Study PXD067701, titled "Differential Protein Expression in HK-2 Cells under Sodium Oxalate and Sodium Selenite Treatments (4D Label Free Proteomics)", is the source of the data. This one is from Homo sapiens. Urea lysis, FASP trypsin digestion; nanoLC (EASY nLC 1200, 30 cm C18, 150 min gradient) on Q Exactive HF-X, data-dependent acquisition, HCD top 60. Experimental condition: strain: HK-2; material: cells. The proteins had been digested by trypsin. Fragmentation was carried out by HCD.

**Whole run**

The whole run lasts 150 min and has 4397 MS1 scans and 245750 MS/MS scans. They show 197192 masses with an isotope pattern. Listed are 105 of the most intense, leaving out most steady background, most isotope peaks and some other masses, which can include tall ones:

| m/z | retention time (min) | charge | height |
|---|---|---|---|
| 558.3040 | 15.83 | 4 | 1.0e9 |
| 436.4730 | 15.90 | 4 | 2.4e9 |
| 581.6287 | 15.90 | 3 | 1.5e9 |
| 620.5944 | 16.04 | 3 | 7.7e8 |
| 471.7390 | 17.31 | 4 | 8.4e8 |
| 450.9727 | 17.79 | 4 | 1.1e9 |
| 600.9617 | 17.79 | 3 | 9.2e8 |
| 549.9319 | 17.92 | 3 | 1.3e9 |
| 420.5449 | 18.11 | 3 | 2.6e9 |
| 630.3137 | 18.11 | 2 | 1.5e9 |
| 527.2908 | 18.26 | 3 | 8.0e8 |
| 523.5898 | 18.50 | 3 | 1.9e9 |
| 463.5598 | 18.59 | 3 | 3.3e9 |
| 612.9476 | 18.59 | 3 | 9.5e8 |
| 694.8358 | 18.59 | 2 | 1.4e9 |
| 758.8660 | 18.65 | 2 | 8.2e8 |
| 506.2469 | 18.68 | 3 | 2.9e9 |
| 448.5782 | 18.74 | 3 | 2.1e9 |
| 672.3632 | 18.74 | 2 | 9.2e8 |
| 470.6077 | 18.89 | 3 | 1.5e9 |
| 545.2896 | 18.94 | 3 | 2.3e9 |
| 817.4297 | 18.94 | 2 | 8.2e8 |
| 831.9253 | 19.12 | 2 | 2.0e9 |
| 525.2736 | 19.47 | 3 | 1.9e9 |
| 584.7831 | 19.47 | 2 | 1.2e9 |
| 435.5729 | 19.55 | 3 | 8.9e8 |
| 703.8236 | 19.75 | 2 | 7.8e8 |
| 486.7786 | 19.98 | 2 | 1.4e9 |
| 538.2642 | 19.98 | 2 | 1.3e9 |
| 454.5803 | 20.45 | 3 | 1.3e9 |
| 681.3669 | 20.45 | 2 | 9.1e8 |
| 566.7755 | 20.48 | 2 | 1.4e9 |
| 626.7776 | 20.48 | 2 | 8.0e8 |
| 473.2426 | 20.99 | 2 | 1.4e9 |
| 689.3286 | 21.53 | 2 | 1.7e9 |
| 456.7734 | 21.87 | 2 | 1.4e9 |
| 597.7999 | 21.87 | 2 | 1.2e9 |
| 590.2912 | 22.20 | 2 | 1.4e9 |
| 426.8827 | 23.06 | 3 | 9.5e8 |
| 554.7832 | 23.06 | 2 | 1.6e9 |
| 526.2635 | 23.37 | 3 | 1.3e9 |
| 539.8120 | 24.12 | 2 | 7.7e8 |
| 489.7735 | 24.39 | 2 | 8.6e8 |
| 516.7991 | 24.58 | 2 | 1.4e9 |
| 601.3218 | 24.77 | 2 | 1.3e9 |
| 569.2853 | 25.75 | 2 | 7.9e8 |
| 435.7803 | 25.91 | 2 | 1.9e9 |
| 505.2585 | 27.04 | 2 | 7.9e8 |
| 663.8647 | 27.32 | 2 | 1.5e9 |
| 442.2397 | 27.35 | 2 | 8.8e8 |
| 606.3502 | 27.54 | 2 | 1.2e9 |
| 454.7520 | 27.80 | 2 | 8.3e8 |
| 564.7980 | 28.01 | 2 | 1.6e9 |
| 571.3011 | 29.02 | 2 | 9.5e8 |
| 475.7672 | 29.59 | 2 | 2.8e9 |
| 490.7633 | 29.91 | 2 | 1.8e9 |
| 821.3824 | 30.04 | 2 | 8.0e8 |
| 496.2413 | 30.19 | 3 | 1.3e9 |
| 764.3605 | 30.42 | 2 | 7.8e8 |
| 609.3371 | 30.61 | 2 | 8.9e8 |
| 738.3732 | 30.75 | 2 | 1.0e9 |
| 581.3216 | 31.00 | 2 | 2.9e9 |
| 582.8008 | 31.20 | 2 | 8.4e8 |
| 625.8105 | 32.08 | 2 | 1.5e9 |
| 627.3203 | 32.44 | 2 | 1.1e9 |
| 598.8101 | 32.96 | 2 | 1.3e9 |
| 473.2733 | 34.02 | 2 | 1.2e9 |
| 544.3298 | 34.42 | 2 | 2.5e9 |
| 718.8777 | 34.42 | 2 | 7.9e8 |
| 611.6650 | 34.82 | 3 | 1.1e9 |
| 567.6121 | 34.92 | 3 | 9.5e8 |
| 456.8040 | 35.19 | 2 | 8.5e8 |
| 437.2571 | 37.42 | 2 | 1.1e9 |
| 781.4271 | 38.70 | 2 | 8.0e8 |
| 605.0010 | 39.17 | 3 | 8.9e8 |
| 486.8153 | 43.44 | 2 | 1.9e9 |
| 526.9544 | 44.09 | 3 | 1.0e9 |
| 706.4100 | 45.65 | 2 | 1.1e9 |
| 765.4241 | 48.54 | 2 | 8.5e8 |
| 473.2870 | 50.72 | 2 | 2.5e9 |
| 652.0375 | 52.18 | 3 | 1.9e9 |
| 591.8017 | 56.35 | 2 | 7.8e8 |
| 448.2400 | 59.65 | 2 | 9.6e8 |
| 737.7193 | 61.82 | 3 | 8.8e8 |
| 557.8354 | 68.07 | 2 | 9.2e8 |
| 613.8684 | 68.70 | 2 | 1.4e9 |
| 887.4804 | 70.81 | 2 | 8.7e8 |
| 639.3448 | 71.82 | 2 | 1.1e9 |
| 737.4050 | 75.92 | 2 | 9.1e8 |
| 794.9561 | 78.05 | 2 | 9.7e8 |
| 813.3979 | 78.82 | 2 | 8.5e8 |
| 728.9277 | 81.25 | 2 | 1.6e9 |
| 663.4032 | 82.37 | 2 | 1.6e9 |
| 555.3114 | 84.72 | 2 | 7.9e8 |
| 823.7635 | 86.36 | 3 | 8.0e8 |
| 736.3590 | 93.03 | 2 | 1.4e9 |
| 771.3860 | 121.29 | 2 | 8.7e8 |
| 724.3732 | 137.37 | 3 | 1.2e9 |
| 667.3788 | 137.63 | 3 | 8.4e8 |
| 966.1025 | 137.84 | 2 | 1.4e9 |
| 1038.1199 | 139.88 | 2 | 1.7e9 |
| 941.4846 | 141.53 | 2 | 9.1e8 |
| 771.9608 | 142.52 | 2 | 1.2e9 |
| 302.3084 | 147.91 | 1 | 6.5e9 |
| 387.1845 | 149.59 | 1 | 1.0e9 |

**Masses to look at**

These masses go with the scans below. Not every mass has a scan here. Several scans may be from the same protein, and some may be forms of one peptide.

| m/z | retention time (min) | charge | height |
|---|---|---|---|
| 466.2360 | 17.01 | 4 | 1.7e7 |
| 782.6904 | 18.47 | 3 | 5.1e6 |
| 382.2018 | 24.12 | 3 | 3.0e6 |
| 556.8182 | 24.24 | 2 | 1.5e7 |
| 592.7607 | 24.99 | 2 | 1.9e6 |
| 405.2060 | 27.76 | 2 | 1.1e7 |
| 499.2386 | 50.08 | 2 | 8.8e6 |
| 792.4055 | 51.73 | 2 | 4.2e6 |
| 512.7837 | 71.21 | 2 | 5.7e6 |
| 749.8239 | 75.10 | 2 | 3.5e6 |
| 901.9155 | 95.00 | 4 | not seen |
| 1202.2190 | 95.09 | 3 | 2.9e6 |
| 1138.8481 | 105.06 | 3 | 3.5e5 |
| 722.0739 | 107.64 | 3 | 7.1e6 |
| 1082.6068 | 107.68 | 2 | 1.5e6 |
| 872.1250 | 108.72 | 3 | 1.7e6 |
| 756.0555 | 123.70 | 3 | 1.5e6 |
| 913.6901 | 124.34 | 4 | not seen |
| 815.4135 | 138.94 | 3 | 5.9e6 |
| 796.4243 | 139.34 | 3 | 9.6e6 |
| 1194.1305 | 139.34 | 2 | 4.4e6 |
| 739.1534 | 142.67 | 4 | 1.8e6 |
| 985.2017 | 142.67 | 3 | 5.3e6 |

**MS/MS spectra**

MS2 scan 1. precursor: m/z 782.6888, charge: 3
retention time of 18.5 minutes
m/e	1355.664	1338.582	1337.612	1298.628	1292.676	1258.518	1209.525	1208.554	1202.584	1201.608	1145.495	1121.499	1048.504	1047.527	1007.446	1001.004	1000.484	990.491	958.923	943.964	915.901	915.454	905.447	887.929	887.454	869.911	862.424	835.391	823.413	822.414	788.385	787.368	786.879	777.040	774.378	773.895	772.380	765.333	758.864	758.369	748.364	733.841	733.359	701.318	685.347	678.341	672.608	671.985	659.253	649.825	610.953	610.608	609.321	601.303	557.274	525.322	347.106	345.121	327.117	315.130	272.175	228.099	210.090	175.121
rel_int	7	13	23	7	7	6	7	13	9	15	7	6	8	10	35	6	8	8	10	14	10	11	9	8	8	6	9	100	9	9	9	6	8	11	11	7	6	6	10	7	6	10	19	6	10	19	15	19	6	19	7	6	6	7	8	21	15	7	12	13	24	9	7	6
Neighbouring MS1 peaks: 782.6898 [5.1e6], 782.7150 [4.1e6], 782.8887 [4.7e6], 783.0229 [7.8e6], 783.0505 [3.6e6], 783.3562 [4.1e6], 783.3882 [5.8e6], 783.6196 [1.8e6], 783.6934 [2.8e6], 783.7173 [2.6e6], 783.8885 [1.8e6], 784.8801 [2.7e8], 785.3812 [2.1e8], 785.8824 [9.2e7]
Best match: unassigned

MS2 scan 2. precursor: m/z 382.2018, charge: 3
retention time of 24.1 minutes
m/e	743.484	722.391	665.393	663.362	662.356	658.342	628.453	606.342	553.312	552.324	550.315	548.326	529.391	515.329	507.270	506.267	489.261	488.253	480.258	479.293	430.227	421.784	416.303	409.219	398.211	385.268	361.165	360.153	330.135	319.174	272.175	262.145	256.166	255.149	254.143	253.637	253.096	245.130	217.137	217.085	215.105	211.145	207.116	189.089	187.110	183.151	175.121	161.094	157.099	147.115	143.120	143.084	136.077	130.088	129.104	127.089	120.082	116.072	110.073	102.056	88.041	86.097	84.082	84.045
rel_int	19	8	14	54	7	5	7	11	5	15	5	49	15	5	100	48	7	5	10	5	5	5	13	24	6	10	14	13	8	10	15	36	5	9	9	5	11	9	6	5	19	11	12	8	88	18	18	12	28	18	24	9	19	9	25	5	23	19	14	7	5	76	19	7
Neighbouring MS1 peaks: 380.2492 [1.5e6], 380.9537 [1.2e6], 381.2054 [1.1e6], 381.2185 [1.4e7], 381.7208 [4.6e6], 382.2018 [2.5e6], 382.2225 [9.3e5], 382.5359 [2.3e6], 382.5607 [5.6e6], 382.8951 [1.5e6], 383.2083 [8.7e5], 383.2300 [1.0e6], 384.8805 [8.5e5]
Best match: GLDHELAFSR 70%
Source protein: Sigma non-opioid intracellular receptor 1 (SIGMAR1, Q99720), if the peptide is right
Matched peaks: immonium E-H2O = 84.045 | immonium L/I = 86.097 | immonium D = 88.041 | immonium E = 102.056 | immonium H = 110.073 | immonium F = 120.082 | a2+ = 143.120 | y1+ = 175.121 | y2-NH3+ = 245.130 | y3+ = 409.219 | y7++ = 430.227 | y4+ = 480.258 | y6+ = 722.391

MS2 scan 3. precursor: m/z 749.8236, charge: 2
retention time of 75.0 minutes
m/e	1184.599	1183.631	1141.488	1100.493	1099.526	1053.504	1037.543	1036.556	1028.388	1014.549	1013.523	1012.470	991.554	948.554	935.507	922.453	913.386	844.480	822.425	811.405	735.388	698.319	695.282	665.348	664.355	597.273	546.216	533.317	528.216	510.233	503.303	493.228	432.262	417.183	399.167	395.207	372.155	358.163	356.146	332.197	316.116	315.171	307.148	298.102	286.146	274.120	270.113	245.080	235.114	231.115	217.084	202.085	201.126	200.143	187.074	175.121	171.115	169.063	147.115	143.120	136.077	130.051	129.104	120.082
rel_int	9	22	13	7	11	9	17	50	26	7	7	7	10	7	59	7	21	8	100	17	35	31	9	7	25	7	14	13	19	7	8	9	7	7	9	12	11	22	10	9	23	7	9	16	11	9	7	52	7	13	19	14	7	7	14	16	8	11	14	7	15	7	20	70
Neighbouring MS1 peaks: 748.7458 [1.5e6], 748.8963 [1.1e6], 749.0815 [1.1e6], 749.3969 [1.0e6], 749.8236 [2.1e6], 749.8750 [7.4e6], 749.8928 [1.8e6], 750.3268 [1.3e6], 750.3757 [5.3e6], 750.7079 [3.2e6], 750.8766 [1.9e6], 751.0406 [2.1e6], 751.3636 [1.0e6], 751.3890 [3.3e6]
Best match: DELLDSMSDWC[Carbamidomethyl]K 99%
Source protein: Oligoribonuclease, mitochondrial (REXO2, Q9Y3B8)
Matched peaks: y1-H2O+ = 129.104 | y1+ = 147.115 | a2+ = 217.084 | b2+ = 245.080 | y2+ = 307.148 | b3+ = 358.163 | y3+ = 493.228 | y5+ = 695.282 | y8+ = 1028.388 | y9+ = 1141.488

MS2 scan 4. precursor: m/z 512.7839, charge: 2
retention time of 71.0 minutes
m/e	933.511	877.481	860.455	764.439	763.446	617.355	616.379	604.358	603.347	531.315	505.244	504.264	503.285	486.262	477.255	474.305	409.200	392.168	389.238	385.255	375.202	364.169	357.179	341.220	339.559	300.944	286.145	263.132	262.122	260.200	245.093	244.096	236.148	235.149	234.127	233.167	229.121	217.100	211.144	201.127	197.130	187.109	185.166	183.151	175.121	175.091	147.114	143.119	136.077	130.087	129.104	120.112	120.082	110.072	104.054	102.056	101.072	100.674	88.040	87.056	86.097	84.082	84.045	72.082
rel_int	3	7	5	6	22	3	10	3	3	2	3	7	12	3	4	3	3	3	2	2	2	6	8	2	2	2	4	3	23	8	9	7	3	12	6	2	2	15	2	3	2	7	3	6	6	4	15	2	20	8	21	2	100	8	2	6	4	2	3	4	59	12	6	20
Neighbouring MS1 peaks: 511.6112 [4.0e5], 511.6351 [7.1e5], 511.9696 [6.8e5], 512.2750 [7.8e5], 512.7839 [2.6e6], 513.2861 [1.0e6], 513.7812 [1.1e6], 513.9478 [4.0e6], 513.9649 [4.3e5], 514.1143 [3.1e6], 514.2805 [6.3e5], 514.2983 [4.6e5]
Best match: FNFLNEIK 99%
Source protein: Vesicle-associated membrane protein 7 (VAMP7, P51809)
Matched peaks: immonium E-H2O = 84.045 | immonium K-NH3 = 84.082 | immonium L/I = 86.097 | immonium N = 87.056 | immonium E = 102.056 | immonium F = 120.082 | y1-H2O+ = 129.104 | y1-NH3+ = 130.087 | y1+ = 147.114 | a2+ = 234.127 | internal NE = 244.096 | b2-NH3+ = 245.093 | y2+ = 260.200 | b2+ = 262.122 | internal LNE = 357.179 | y3+ = 389.238 | b3-NH3+ = 392.168 | b3+ = 409.200 | y4-NH3+ = 486.262 | y4+ = 503.285 | precursor-NH3++ = 504.264 | b4-NH3+ = 505.244 | y5+ = 616.379 | y6+ = 763.446 | y7-NH3+ = 860.455 | y7+ = 877.481

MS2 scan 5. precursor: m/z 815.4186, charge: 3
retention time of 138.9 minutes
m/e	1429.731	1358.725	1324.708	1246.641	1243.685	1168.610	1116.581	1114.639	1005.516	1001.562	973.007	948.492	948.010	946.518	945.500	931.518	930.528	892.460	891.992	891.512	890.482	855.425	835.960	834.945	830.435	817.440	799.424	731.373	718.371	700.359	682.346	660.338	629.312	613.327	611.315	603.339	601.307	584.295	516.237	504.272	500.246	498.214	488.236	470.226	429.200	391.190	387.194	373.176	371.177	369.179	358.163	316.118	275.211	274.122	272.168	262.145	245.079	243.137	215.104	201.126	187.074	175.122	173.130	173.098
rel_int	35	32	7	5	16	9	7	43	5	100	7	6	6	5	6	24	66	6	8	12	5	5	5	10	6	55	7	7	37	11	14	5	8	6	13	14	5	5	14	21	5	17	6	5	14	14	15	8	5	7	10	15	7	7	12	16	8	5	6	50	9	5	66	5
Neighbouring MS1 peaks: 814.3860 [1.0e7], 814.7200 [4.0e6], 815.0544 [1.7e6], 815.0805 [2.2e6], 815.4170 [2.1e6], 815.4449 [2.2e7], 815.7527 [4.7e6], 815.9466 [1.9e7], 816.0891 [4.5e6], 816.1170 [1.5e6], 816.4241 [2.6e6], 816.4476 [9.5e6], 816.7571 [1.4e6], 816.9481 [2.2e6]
Best match: not identified

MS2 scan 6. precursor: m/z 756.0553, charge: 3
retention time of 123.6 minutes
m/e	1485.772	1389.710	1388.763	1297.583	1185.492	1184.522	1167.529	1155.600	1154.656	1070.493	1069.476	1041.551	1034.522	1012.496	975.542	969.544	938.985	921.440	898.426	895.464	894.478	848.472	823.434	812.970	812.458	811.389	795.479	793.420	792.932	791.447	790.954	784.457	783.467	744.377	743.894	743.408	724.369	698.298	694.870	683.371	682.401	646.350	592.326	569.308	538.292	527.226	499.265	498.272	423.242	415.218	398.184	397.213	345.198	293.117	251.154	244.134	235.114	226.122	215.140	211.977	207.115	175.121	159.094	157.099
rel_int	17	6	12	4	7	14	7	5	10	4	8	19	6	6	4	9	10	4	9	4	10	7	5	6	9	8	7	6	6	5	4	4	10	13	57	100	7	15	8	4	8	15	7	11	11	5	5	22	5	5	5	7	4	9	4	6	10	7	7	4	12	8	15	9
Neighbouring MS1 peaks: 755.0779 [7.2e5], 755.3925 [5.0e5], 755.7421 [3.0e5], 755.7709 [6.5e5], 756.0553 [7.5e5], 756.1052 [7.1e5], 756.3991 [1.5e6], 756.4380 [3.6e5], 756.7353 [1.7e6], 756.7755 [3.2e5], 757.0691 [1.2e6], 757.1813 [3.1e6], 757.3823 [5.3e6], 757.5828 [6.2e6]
Best match: GLKLEELWLDGNSLC[Carbamidomethyl]DTFR 99%
Source protein: Nuclear RNA export factor 1 (NXF1, Q9UBU9)
Matched peaks: immonium W = 159.094 | y1+ = 175.121 | y3+ = 423.242 | y5+ = 698.298 | b7+ = 783.467 | y6+ = 811.389 | y7+ = 898.426 | b8+ = 969.544 | y9+ = 1069.476 | y10+ = 1184.522 | y11+ = 1297.583
Probably co-isolated: GVSFYEVPPHLFAVADTVYR, charge 3, m/z 756.40; its peaks: b2+ = 157.099 | b3+ = 244.134 | y6+ = 724.369 | y7+ = 823.434 | y8+ = 894.478 | y9+ = 1041.551

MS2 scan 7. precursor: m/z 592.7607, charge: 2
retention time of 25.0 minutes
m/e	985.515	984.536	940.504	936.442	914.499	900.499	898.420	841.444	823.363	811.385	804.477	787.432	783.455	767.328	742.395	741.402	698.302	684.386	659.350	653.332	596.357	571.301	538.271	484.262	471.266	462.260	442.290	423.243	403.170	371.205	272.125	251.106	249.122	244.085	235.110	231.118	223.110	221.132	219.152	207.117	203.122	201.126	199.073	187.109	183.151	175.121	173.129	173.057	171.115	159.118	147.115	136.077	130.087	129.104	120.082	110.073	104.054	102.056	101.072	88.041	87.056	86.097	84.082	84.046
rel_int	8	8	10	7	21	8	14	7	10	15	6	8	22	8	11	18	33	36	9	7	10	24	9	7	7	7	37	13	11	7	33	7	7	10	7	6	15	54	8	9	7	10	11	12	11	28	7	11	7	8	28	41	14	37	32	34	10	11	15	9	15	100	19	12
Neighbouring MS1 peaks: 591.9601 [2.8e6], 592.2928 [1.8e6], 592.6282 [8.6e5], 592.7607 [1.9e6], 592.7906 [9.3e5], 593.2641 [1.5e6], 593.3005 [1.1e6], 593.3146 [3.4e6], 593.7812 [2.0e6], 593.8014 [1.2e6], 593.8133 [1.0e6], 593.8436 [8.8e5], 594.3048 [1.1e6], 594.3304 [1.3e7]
Against scan 6, the neutral mass is about 1081.64 Da lighter. Shared peaks include scan 6's y1+, y3+, y5+, y6+ and y7+.
Best match: DGNSLC[Carbamidomethyl]DTFR 95%
Source protein: Nuclear RNA export factor 1 (NXF1, Q9UBU9)
Matched peaks: immonium L/I = 86.097 | immonium N = 87.056 | a1+ = 88.041 | immonium F = 120.082 | b2+ = 173.057 | y1+ = 175.121 | y3+ = 423.243 | y4+ = 538.271 | y5+ = 698.302 | y6+ = 811.385 | y7+ = 898.420

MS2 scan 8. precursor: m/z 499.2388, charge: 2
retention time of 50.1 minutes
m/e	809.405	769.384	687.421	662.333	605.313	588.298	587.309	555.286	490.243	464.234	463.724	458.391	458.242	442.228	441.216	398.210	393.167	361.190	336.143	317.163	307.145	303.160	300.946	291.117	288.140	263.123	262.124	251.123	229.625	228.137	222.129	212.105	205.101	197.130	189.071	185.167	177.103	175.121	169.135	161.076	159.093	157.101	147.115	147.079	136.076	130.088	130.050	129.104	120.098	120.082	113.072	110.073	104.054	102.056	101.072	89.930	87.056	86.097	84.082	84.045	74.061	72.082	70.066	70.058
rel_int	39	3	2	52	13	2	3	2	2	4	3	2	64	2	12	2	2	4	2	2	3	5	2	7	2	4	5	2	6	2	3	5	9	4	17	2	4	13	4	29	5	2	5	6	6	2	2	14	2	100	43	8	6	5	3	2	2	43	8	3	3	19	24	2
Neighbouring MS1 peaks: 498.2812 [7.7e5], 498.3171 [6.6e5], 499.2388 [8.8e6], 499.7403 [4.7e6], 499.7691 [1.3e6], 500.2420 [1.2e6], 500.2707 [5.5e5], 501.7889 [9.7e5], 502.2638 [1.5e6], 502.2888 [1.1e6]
Best match: GMFGFPGER 99%
Source protein: Lysyl oxidase homolog 2 (LOXL2, Q9Y4K0)
Matched peaks: immonium P = 70.066 | immonium E-H2O = 84.045 | immonium E = 102.056 | immonium M = 104.054 | immonium F = 120.082 | a2+ = 161.076 | y1+ = 175.121 | internal FG-CO = 177.103 | b2+ = 189.071 | internal FG = 205.101 | y4++ = 229.625 | y5++ = 303.160 | b3+ = 336.143 | y3+ = 361.190 | b4+ = 393.167 | y4-NH3+ = 441.216 | y4+ = 458.242 | y5+ = 605.313 | y6+ = 662.333 | y7+ = 809.405

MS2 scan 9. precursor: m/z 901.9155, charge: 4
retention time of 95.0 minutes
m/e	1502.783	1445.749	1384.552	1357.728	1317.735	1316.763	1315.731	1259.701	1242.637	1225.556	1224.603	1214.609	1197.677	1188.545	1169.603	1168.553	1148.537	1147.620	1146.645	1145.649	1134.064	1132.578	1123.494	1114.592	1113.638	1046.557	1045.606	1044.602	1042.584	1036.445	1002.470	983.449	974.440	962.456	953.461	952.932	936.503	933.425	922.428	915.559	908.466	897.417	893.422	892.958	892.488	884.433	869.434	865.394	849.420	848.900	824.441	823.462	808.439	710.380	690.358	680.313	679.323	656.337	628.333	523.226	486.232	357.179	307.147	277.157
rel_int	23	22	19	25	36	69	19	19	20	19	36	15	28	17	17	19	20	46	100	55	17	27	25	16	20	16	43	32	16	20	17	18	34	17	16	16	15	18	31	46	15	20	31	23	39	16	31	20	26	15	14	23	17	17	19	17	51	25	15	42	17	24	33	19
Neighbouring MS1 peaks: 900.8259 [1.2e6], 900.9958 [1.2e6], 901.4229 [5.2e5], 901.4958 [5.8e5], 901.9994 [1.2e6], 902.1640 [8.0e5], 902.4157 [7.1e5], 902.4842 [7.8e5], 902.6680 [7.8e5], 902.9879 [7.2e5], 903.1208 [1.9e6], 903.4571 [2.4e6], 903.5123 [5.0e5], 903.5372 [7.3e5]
Best match: GEGPIWLDNLHC[Carbamidomethyl]TGNEATLAAC[Carbamidomethyl]TSNGWGVTDC[Carbamidomethyl]K 90%
Source protein: Lysyl oxidase homolog 2 (LOXL2, Q9Y4K0)
Matched peaks: y2+ = 307.147 | y4+ = 523.226 | y6+ = 679.323 | y7+ = 865.394 | b16++ = 897.417 | y8+ = 922.428 | b18-H2O++ = 974.440 | b18++ = 983.449 | y9+ = 1036.445 | y10+ = 1123.494 | b11-H2O+ = 1214.609 | y12+ = 1384.552

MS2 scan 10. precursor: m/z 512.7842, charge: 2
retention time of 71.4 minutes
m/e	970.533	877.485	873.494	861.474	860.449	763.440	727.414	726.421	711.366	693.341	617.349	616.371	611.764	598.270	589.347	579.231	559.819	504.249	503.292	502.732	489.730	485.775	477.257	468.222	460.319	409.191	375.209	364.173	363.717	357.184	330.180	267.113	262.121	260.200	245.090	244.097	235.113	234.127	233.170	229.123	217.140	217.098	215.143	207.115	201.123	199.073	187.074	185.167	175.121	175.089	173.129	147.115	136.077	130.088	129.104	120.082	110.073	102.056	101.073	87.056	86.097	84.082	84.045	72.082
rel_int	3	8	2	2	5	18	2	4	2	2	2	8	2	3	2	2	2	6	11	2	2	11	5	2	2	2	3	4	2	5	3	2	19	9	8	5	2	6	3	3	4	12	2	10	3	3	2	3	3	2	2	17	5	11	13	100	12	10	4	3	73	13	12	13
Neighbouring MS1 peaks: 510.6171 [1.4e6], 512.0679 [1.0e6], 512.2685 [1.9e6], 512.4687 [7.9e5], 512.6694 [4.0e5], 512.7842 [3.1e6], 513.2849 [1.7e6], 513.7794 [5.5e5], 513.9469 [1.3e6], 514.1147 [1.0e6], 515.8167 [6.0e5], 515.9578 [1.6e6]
Same precursor as scan 4 and at about the same time. The peaks in common include scan 4's b2+, b3+, y1+, y2+, y4+, y5+, y6+ and y7+.
Best match: FNFLNEIK 99%
Source protein: Vesicle-associated membrane protein 7 (VAMP7, P51809)
Matched peaks: immonium E-H2O = 84.045 | immonium K-NH3 = 84.082 | immonium L/I = 86.097 | immonium N = 87.056 | immonium E = 102.056 | immonium F = 120.082 | y1-H2O+ = 129.104 | y1-NH3+ = 130.088 | y1+ = 147.115 | a2+ = 234.127 | internal NE = 244.097 | b2-NH3+ = 245.090 | y2+ = 260.200 | b2+ = 262.121 | internal NFL = 375.209 | b3+ = 409.191 | y4+ = 503.292 | internal FLNE = 504.249 | y5+ = 616.371 | y6+ = 763.440 | y7-NH3+ = 860.449 | y7+ = 877.485

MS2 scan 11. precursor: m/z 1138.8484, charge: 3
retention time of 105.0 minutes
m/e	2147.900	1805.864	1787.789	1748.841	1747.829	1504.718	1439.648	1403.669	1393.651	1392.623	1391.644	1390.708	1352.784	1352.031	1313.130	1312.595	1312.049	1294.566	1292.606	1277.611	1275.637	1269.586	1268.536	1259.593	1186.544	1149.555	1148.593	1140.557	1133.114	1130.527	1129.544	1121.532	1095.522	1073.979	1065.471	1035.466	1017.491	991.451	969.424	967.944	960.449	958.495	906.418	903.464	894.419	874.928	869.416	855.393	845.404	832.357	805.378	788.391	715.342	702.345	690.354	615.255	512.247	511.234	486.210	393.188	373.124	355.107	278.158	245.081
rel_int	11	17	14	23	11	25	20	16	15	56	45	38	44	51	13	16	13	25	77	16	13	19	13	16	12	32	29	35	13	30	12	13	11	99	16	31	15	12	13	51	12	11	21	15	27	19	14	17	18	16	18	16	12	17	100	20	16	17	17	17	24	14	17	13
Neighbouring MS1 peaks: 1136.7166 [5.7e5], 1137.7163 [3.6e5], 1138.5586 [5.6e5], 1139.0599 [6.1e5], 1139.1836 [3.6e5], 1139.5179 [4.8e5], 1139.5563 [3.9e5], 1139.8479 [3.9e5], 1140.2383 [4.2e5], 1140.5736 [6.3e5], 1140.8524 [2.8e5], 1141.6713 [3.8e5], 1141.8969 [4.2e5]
Best match: QTC[Carbamidomethyl]LEC[Carbamidomethyl]SFEIPDFPNHFPTYVHC[Carbamidomethyl]SLC[Carbamidomethyl]R 90%
Source protein: Pogo transposable element with ZNF domain (POGZ, Q7Z3K3)
Matched peaks: b3-NH3+ = 373.124 | b4-NH3+ = 486.210 | b5-NH3+ = 615.255 | y6+ = 832.357 | y14++ = 894.419 | y15++ = 967.944 | y17-NH3++ = 1065.471 | y17++ = 1073.979 | y18-H2O++ = 1121.532 | y18++ = 1130.527 | y19-NH3++ = 1186.544 | y20-H2O++ = 1259.593 | b10+ = 1268.536 | y10+ = 1292.606 | y11+ = 1439.648 | y14+ = 1787.789

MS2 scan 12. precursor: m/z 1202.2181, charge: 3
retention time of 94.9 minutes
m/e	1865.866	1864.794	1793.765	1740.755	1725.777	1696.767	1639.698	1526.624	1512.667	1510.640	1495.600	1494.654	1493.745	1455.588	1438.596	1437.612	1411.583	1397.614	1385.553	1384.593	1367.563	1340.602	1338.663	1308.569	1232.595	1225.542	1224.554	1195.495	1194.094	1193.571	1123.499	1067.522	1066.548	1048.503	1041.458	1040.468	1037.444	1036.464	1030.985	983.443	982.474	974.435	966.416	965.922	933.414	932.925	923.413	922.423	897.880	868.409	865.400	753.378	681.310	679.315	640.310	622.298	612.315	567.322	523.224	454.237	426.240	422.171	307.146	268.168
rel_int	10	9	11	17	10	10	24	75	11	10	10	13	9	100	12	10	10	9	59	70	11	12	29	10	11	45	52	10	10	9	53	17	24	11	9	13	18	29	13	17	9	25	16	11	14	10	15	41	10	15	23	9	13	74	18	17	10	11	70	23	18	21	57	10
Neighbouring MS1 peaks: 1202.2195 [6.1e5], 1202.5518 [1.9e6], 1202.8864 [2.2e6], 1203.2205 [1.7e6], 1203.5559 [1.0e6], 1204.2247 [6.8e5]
The same neutral mass as scan 9, at another charge and at about the same time. Recurring here: scan 9's b18++, y2+, y4+, y6+, y7+, y8+, y9+ and y10+.
Best match: GEGPIWLDNLHC[Carbamidomethyl]TGNEATLAAC[Carbamidomethyl]TSNGWGVTDC[Carbamidomethyl]K 99%
Source protein: Lysyl oxidase homolog 2 (LOXL2, Q9Y4K0)
Matched peaks: internal GPI = 268.168 | y2+ = 307.146 | y3+ = 422.171 | a5+ = 426.240 | b5+ = 454.237 | y4+ = 523.224 | a6+ = 612.315 | y5+ = 622.298 | b6+ = 640.310 | y6+ = 679.315 | y7+ = 865.400 | b8+ = 868.409 | y17-NH3++ = 897.880 | y8+ = 922.423 | b17++ = 932.925 | b18-H2O++ = 974.435 | b9+ = 982.474 | b18++ = 983.443 | b19-H2O++ = 1030.985 | y9+ = 1036.464 | y10+ = 1123.499 | y11+ = 1224.554 | b11+ = 1232.595 | y12-NH3+ = 1367.563 | y12+ = 1384.593 | y13-H2O+ = 1437.612 | y13-NH3+ = 1438.596 | y13+ = 1455.588 | y14+ = 1526.624 | y15+ = 1639.698 | y16+ = 1740.755 | b16+ = 1793.765 | b17+ = 1864.794

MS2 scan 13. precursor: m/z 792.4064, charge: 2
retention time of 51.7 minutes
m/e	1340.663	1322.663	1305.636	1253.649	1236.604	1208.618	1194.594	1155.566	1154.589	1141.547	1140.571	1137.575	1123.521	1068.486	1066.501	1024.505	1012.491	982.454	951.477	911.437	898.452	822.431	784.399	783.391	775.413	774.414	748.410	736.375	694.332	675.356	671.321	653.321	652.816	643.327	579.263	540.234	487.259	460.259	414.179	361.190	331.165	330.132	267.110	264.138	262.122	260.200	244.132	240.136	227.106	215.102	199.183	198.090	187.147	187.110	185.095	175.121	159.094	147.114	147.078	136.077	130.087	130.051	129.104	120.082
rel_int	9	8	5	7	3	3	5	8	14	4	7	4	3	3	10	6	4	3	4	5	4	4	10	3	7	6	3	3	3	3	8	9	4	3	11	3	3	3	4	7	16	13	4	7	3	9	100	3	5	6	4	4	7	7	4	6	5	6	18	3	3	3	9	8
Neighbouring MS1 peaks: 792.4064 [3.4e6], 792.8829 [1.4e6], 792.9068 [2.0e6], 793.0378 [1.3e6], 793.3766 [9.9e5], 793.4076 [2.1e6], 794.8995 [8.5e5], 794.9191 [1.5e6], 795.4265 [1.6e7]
Best match: EHFSGLLNNQLSPQ 99%
Source protein: Lysyl oxidase homolog 2 (LOXL2, Q9Y4K0)
Matched peaks: immonium F = 120.082 | y1-NH3+ = 130.051 | y1+ = 147.078 | internal SP = 185.095 | y2-NH3+ = 227.106 | y2+ = 244.132 | b2+ = 267.110 | y3+ = 331.165 | b3+ = 414.179 | b5-H2O+ = 540.234 | a6+ = 643.327 | b6-H2O+ = 653.321 | b6+ = 671.321 | precursor-H2O++ = 783.391 | b7+ = 784.399 | b8+ = 898.452 | b9+ = 1012.491 | b10-NH3+ = 1123.521 | b10+ = 1140.571 | b11-NH3+ = 1236.604 | b11+ = 1253.649 | b12-H2O+ = 1322.663 | b12+ = 1340.663

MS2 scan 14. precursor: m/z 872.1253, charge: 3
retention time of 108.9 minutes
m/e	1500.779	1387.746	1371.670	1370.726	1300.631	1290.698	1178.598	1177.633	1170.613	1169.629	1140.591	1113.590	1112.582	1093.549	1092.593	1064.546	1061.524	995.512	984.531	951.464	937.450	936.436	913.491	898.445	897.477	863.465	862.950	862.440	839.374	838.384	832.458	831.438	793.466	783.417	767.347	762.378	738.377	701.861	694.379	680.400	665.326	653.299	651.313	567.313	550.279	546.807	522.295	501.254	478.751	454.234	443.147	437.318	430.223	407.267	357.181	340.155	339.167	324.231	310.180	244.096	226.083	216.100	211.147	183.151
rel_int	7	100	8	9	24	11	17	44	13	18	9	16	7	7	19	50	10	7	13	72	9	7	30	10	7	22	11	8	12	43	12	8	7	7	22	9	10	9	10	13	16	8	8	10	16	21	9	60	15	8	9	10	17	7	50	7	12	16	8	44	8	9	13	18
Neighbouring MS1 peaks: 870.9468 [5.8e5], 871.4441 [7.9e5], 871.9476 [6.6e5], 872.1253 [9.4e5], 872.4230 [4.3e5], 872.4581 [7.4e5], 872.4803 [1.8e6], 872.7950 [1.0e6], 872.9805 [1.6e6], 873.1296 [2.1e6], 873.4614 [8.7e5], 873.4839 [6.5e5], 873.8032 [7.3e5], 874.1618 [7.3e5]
Best match: LDGHELPPPIAFDVEAPTTLPPC[Carbamidomethyl]K 90%
Source protein: Nuclear RNA export factor 1 (NXF1, Q9UBU9)
Matched peaks: b8++ = 430.223 | b9++ = 478.751 | y4+ = 501.254 | b6+ = 665.326 | b13++ = 701.861 | b7+ = 762.378 | y8+ = 913.491 | y9+ = 984.531

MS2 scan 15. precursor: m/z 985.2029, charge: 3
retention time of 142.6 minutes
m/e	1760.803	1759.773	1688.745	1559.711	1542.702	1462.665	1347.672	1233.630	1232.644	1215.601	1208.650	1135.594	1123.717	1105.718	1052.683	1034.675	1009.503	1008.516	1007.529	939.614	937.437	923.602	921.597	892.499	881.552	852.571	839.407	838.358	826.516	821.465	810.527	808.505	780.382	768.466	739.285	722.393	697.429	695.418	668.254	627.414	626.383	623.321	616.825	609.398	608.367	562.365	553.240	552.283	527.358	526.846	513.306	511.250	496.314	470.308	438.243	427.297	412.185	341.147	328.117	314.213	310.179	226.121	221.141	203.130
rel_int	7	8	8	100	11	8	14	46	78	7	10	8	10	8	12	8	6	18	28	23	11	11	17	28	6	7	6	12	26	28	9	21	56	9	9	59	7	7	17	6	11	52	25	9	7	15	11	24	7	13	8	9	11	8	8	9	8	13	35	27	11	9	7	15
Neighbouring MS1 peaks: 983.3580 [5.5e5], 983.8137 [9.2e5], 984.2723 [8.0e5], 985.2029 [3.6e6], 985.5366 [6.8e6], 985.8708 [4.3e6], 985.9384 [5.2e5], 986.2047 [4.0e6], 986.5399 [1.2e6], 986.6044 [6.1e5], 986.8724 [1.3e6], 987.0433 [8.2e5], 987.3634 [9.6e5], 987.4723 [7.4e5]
Best match: TVLLSLQALLAAAEPDDPQDAVVANQYK 99%
Source protein: Ubiquitin-conjugating enzyme E2 K (UBE2K, P61086)
Matched peaks: internal PQ = 226.121 | y2+ = 310.179 | b3+ = 314.213 | internal PDD = 328.117 | internal DPQ = 341.147 | internal PQDA = 412.185 | b4+ = 427.297 | y3+ = 438.243 | b5-H2O+ = 496.314 | y4+ = 552.283 | b6-H2O+ = 609.398 | y11++ = 616.825 | y5+ = 623.321 | b6+ = 627.414 | y6+ = 722.393 | y14++ = 780.382 | b8-H2O+ = 808.505 | y7+ = 821.465 | b8+ = 826.516 | y8+ = 892.499 | b9-H2O+ = 921.597 | b9+ = 939.614 | y9+ = 1007.529 | b10-H2O+ = 1034.675 | b10+ = 1052.683 | b11-H2O+ = 1105.718 | b11+ = 1123.717 | y10+ = 1135.594 | y11-NH3+ = 1215.601 | y11+ = 1232.644 | y12+ = 1347.672 | y14-NH3+ = 1542.702

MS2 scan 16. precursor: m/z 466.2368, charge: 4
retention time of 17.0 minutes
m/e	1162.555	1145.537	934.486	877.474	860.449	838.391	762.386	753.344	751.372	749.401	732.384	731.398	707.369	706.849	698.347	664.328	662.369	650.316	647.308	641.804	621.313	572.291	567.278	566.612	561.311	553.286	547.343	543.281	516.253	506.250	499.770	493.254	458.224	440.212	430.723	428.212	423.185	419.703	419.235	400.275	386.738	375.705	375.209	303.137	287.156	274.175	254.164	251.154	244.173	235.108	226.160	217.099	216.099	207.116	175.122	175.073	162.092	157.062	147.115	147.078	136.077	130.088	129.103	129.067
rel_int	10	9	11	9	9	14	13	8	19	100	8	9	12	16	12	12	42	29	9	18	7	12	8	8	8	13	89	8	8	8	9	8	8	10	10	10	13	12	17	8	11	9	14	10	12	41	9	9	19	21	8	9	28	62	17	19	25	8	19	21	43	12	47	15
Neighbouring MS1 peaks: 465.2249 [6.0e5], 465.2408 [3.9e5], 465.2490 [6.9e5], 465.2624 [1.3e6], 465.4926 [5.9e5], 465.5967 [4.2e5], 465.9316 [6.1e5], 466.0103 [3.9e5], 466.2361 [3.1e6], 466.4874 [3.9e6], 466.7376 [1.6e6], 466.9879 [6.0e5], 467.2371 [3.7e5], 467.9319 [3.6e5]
Best match: FSSQIHNNGQSDFRPK 99%
Source protein: Lysyl oxidase homolog 2 (LOXL2, Q9Y4K0)
Matched peaks: y1-H2O+ = 129.103 | y1-NH3+ = 130.088 | internal SS-CO = 147.078 | y1+ = 147.115 | internal SS-H2O = 157.062 | internal SS = 175.073 | a2+ = 207.116 | internal SQ = 216.099 | b2-H2O+ = 217.099 | b2+ = 235.108 | y2+ = 244.173 | internal IH = 251.154 | internal RP = 254.164 | y4++ = 274.175 | y6++ = 375.209 | y3+ = 400.275 | y7-NH3++ = 430.723 | internal QIHN = 493.254 | y9-NH3++ = 516.253 | y14+++ = 543.281 | y4+ = 547.343 | y15+++ = 572.291 | precursor+++ = 621.313 | y11-NH3++ = 641.804 | y11++ = 650.316 | y5+ = 662.369 | y12-NH3++ = 698.347 | y12++ = 706.849 | y6-H2O+ = 731.398 | y6-NH3+ = 732.384 | y6+ = 749.401 | y13-NH3++ = 762.386 | y7-NH3+ = 860.449 | y7+ = 877.474 | y8+ = 934.486 | y10-NH3+ = 1145.537 | y10+ = 1162.555

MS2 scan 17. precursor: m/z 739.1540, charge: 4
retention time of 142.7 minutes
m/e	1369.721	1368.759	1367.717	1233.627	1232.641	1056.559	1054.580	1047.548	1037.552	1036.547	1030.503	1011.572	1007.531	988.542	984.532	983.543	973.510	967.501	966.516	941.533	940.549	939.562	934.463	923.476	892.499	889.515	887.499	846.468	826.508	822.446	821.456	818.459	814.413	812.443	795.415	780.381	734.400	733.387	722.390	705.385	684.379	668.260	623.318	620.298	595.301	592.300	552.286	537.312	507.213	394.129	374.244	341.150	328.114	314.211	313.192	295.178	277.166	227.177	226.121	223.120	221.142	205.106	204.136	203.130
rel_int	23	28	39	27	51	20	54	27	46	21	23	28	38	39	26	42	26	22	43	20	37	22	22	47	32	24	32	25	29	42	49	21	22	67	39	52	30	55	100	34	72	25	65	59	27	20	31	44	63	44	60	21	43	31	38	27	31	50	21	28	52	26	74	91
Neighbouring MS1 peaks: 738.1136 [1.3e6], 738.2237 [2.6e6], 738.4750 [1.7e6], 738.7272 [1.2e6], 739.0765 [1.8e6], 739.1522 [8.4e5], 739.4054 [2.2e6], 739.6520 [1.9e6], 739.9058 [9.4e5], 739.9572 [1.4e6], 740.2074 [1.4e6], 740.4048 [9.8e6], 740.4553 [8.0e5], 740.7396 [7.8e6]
Same neutral mass as scan 15, at another charge and at about the same time. Shared peaks include that scan's y4+, y5+, y6+, y7+, y8+, y9+, y11+ and y14++.
Best match: TVLLSLQALLAAAEPDDPQDAVVANQYK 90%
Source protein: Ubiquitin-conjugating enzyme E2 K (UBE2K, P61086)
Matched peaks: b3+ = 314.211 | y4+ = 552.286 | y5+ = 623.318 | y6+ = 722.390 | y14++ = 780.381 | y7+ = 821.456 | b8+ = 826.508 | y8+ = 892.499 | y9+ = 1007.531 | y11+ = 1232.641

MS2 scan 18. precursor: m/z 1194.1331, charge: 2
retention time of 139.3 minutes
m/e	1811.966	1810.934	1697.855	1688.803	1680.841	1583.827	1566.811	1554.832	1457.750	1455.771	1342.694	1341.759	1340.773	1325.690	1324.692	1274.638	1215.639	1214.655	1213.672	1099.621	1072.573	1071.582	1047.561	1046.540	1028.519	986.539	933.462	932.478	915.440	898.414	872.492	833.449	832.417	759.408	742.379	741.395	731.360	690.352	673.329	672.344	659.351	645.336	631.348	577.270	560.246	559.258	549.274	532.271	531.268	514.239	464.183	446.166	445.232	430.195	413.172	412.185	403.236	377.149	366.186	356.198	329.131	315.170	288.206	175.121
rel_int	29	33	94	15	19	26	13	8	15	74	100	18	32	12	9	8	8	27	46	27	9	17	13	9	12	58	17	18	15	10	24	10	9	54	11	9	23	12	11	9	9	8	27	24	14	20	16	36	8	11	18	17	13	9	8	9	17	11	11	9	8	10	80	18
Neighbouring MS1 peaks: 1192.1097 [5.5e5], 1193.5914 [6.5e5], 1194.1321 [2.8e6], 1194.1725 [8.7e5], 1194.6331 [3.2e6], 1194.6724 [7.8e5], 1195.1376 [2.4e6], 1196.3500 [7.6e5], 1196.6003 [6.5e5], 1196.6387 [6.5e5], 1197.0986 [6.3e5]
Best match: FDNSLINQIENLNIQVEDIR 99%
Source protein: Lysyl oxidase homolog 2 (LOXL2, Q9Y4K0)
Matched peaks: y1+ = 175.121 | y2+ = 288.206 | internal NSL = 315.170 | internal INQ = 356.198 | b3+ = 377.149 | y3+ = 403.236 | internal DNSL = 430.195 | b4-H2O+ = 446.166 | b4+ = 464.183 | y4+ = 532.271 | a5+ = 549.274 | b5-H2O+ = 559.258 | b5-NH3+ = 560.246 | b5+ = 577.270 | y5+ = 631.348 | b6-H2O+ = 672.344 | b6-NH3+ = 673.329 | b6+ = 690.352 | y6-H2O+ = 741.395 | y6-NH3+ = 742.379 | y6+ = 759.408 | y7+ = 872.492 | b8-NH3+ = 915.440 | y8+ = 986.539 | b9-NH3+ = 1028.519 | y9+ = 1099.621 | y10+ = 1213.672 | y11-H2O+ = 1324.692 | y11-NH3+ = 1325.690 | y11+ = 1342.694 | y12+ = 1455.771 | y13-NH3+ = 1566.811 | y13+ = 1583.827

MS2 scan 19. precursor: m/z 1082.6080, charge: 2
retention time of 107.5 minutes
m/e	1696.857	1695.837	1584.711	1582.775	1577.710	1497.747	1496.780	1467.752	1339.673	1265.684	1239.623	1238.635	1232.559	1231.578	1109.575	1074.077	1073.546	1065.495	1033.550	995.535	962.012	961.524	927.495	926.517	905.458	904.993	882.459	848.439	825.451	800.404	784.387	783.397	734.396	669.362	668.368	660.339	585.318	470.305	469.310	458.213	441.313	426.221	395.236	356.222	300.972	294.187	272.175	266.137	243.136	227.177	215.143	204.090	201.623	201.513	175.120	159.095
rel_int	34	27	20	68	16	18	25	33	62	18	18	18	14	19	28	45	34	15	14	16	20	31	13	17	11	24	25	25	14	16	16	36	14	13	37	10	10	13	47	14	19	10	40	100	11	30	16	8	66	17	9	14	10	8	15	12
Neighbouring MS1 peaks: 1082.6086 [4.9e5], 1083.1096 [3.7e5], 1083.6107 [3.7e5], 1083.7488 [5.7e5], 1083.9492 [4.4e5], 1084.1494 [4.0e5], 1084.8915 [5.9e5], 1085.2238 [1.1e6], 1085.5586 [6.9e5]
Best match: LELLIDKTENLVDSSVTFK 99%
Source protein: Vesicle-associated membrane protein 7 (VAMP7, P51809)
Matched peaks: a2+ = 215.143 | internal LL = 227.177 | b2+ = 243.136 | y2+ = 294.187 | b3+ = 356.222 | y3+ = 395.236 | a4+ = 441.313 | b4+ = 469.310 | b10++ = 585.318 | y6+ = 668.368 | y13++ = 734.396 | y7+ = 783.397 | y15++ = 848.439 | y8+ = 882.459 | y16++ = 904.993 | b17-NH3++ = 927.495 | y17++ = 961.524 | y9+ = 995.535 | precursor-NH3++ = 1074.077 | y10+ = 1109.575 | y11+ = 1238.635 | b11-NH3+ = 1265.684 | y12+ = 1339.673 | y13+ = 1467.752 | y14+ = 1582.775

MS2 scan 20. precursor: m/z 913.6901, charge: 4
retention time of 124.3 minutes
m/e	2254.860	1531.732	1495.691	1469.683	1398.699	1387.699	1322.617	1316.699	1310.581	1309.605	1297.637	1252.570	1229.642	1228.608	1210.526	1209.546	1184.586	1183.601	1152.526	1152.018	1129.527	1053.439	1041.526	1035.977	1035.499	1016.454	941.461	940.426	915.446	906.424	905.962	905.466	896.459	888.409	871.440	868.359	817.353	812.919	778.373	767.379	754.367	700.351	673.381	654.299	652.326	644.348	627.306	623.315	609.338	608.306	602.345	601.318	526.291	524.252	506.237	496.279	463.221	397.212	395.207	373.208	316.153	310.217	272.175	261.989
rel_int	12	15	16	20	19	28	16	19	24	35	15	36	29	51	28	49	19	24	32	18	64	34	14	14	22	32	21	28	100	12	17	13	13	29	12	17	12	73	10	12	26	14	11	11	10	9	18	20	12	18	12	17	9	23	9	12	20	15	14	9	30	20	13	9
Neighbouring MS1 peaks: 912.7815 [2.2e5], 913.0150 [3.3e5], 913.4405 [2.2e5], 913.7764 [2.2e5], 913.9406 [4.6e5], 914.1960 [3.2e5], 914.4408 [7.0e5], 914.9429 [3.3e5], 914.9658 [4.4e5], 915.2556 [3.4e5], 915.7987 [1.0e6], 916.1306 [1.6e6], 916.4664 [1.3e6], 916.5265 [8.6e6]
Best match: SEVFYPGETVVHGPGEATAVEWGPNTWMVEYGR 90%
Source protein: Sigma non-opioid intracellular receptor 1 (SIGMAR1, Q99720)
Matched peaks: b3+ = 316.153 | y3+ = 395.207 | b4+ = 463.221 | y4-H2O+ = 506.237 | y4+ = 524.252 | y5+ = 623.315 | y6+ = 754.367 | y7+ = 940.426 | y10+ = 1252.570 | y11+ = 1309.605 | y12+ = 1495.691

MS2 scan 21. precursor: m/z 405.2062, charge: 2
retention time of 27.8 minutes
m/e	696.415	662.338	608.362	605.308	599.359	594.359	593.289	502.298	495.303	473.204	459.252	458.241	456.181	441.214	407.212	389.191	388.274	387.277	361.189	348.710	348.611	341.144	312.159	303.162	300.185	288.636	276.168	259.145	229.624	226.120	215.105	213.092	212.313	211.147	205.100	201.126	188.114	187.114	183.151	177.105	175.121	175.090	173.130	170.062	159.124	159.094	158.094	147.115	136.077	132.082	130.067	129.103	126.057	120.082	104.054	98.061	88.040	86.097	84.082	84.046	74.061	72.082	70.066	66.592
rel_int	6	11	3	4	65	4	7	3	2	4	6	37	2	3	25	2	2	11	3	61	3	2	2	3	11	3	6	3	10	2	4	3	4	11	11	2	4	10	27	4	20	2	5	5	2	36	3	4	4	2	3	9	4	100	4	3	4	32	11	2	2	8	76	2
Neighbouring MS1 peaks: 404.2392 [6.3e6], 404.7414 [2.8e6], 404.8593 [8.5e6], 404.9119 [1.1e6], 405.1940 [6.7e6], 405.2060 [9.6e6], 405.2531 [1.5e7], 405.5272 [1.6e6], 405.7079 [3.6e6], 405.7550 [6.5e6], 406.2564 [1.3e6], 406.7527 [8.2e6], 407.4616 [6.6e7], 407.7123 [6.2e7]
Relative to scan 8, the neutral mass is about 188.07 Da lighter. Shared peaks include that scan's y1+, y3+, y4+, y4++, y5+, y5++ and y6+. Moved by the same mass: that scan's b4+ to 205.100 (b2+ here).
Best match: FGFPGER 98%
Source protein: Lysyl oxidase homolog 2 (LOXL2, Q9Y4K0)
Matched peaks: immonium P = 70.066 | immonium E-H2O = 84.046 | immonium F = 120.082 | y1-NH3+ = 158.094 | y1+ = 175.121 | a2+ = 177.105 | b2+ = 205.100 | y4++ = 229.624 | y5++ = 303.162 | y3+ = 361.189 | y4-NH3+ = 441.214 | y4+ = 458.241 | y5+ = 605.308 | y6+ = 662.338

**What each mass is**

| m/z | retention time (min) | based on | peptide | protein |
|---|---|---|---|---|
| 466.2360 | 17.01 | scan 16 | FSSQIHNNGQSDFRPK | LOXL2 |
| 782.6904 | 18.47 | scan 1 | no label | - |
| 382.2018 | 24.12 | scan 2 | GLDHELAFSR (uncertain) | SIGMAR1, if the peptide is right |
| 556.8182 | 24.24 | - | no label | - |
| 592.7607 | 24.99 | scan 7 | DGNSLC[Carbamidomethyl]DTFR | NXF1 |
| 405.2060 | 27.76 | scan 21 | FGFPGER | LOXL2 |
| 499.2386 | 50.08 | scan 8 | GMFGFPGER | LOXL2 |
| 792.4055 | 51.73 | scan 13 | EHFSGLLNNQLSPQ | LOXL2 |
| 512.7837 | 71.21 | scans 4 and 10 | FNFLNEIK | VAMP7 |
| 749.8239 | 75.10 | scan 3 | DELLDSMSDWC[Carbamidomethyl]K | REXO2 |
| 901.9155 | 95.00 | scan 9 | GEGPIWLDNLHC[Carbamidomethyl]TGNEATLAAC[Carbamidomethyl]TSNGWGVTDC[Carbamidomethyl]K | LOXL2 |
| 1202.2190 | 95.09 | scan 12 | GEGPIWLDNLHC[Carbamidomethyl]TGNEATLAAC[Carbamidomethyl]TSNGWGVTDC[Carbamidomethyl]K | LOXL2 |
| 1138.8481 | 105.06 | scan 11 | QTC[Carbamidomethyl]LEC[Carbamidomethyl]SFEIPDFPNHFPTYVHC[Carbamidomethyl]SLC[Carbamidomethyl]R | POGZ |
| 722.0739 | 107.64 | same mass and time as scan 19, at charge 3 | LELLIDKTENLVDSSVTFK | VAMP7 |
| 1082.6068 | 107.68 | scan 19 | LELLIDKTENLVDSSVTFK | VAMP7 |
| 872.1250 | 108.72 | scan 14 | LDGHELPPPIAFDVEAPTTLPPC[Carbamidomethyl]K | NXF1 |
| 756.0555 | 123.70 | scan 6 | GLKLEELWLDGNSLC[Carbamidomethyl]DTFR | NXF1 |
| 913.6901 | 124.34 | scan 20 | SEVFYPGETVVHGPGEATAVEWGPNTWMVEYGR | SIGMAR1 |
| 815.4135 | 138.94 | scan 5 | no label | - |
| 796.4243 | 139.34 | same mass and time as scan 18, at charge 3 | FDNSLINQIENLNIQVEDIR | LOXL2 |
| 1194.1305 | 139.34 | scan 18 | FDNSLINQIENLNIQVEDIR | LOXL2 |
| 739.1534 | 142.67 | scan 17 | TVLLSLQALLAAAEPDDPQDAVVANQYK | UBE2K |
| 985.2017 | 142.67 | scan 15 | TVLLSLQALLAAAEPDDPQDAVVANQYK | UBE2K |

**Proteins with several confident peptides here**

- Scans 4, 10 and 19: 2 peptides of Vesicle-associated membrane protein 7 (VAMP7, P51809). These scans cover residues 76-83 and 154-172 of its 220 residues.
- Scans 6, 7 and 14: 3 peptides of Nuclear RNA export factor 1 (NXF1, Q9UBU9). These scans cover residues 314-332 and 351-374 of its 619 residues.
- Scans 8, 9, 12, 13, 16, 18 and 21: 6 peptides of Lysyl oxidase homolog 2 (LOXL2, Q9Y4K0). These scans cover residues 117-149, 168-187, 232-240, 599-614 and 761-774 of its 774 residues.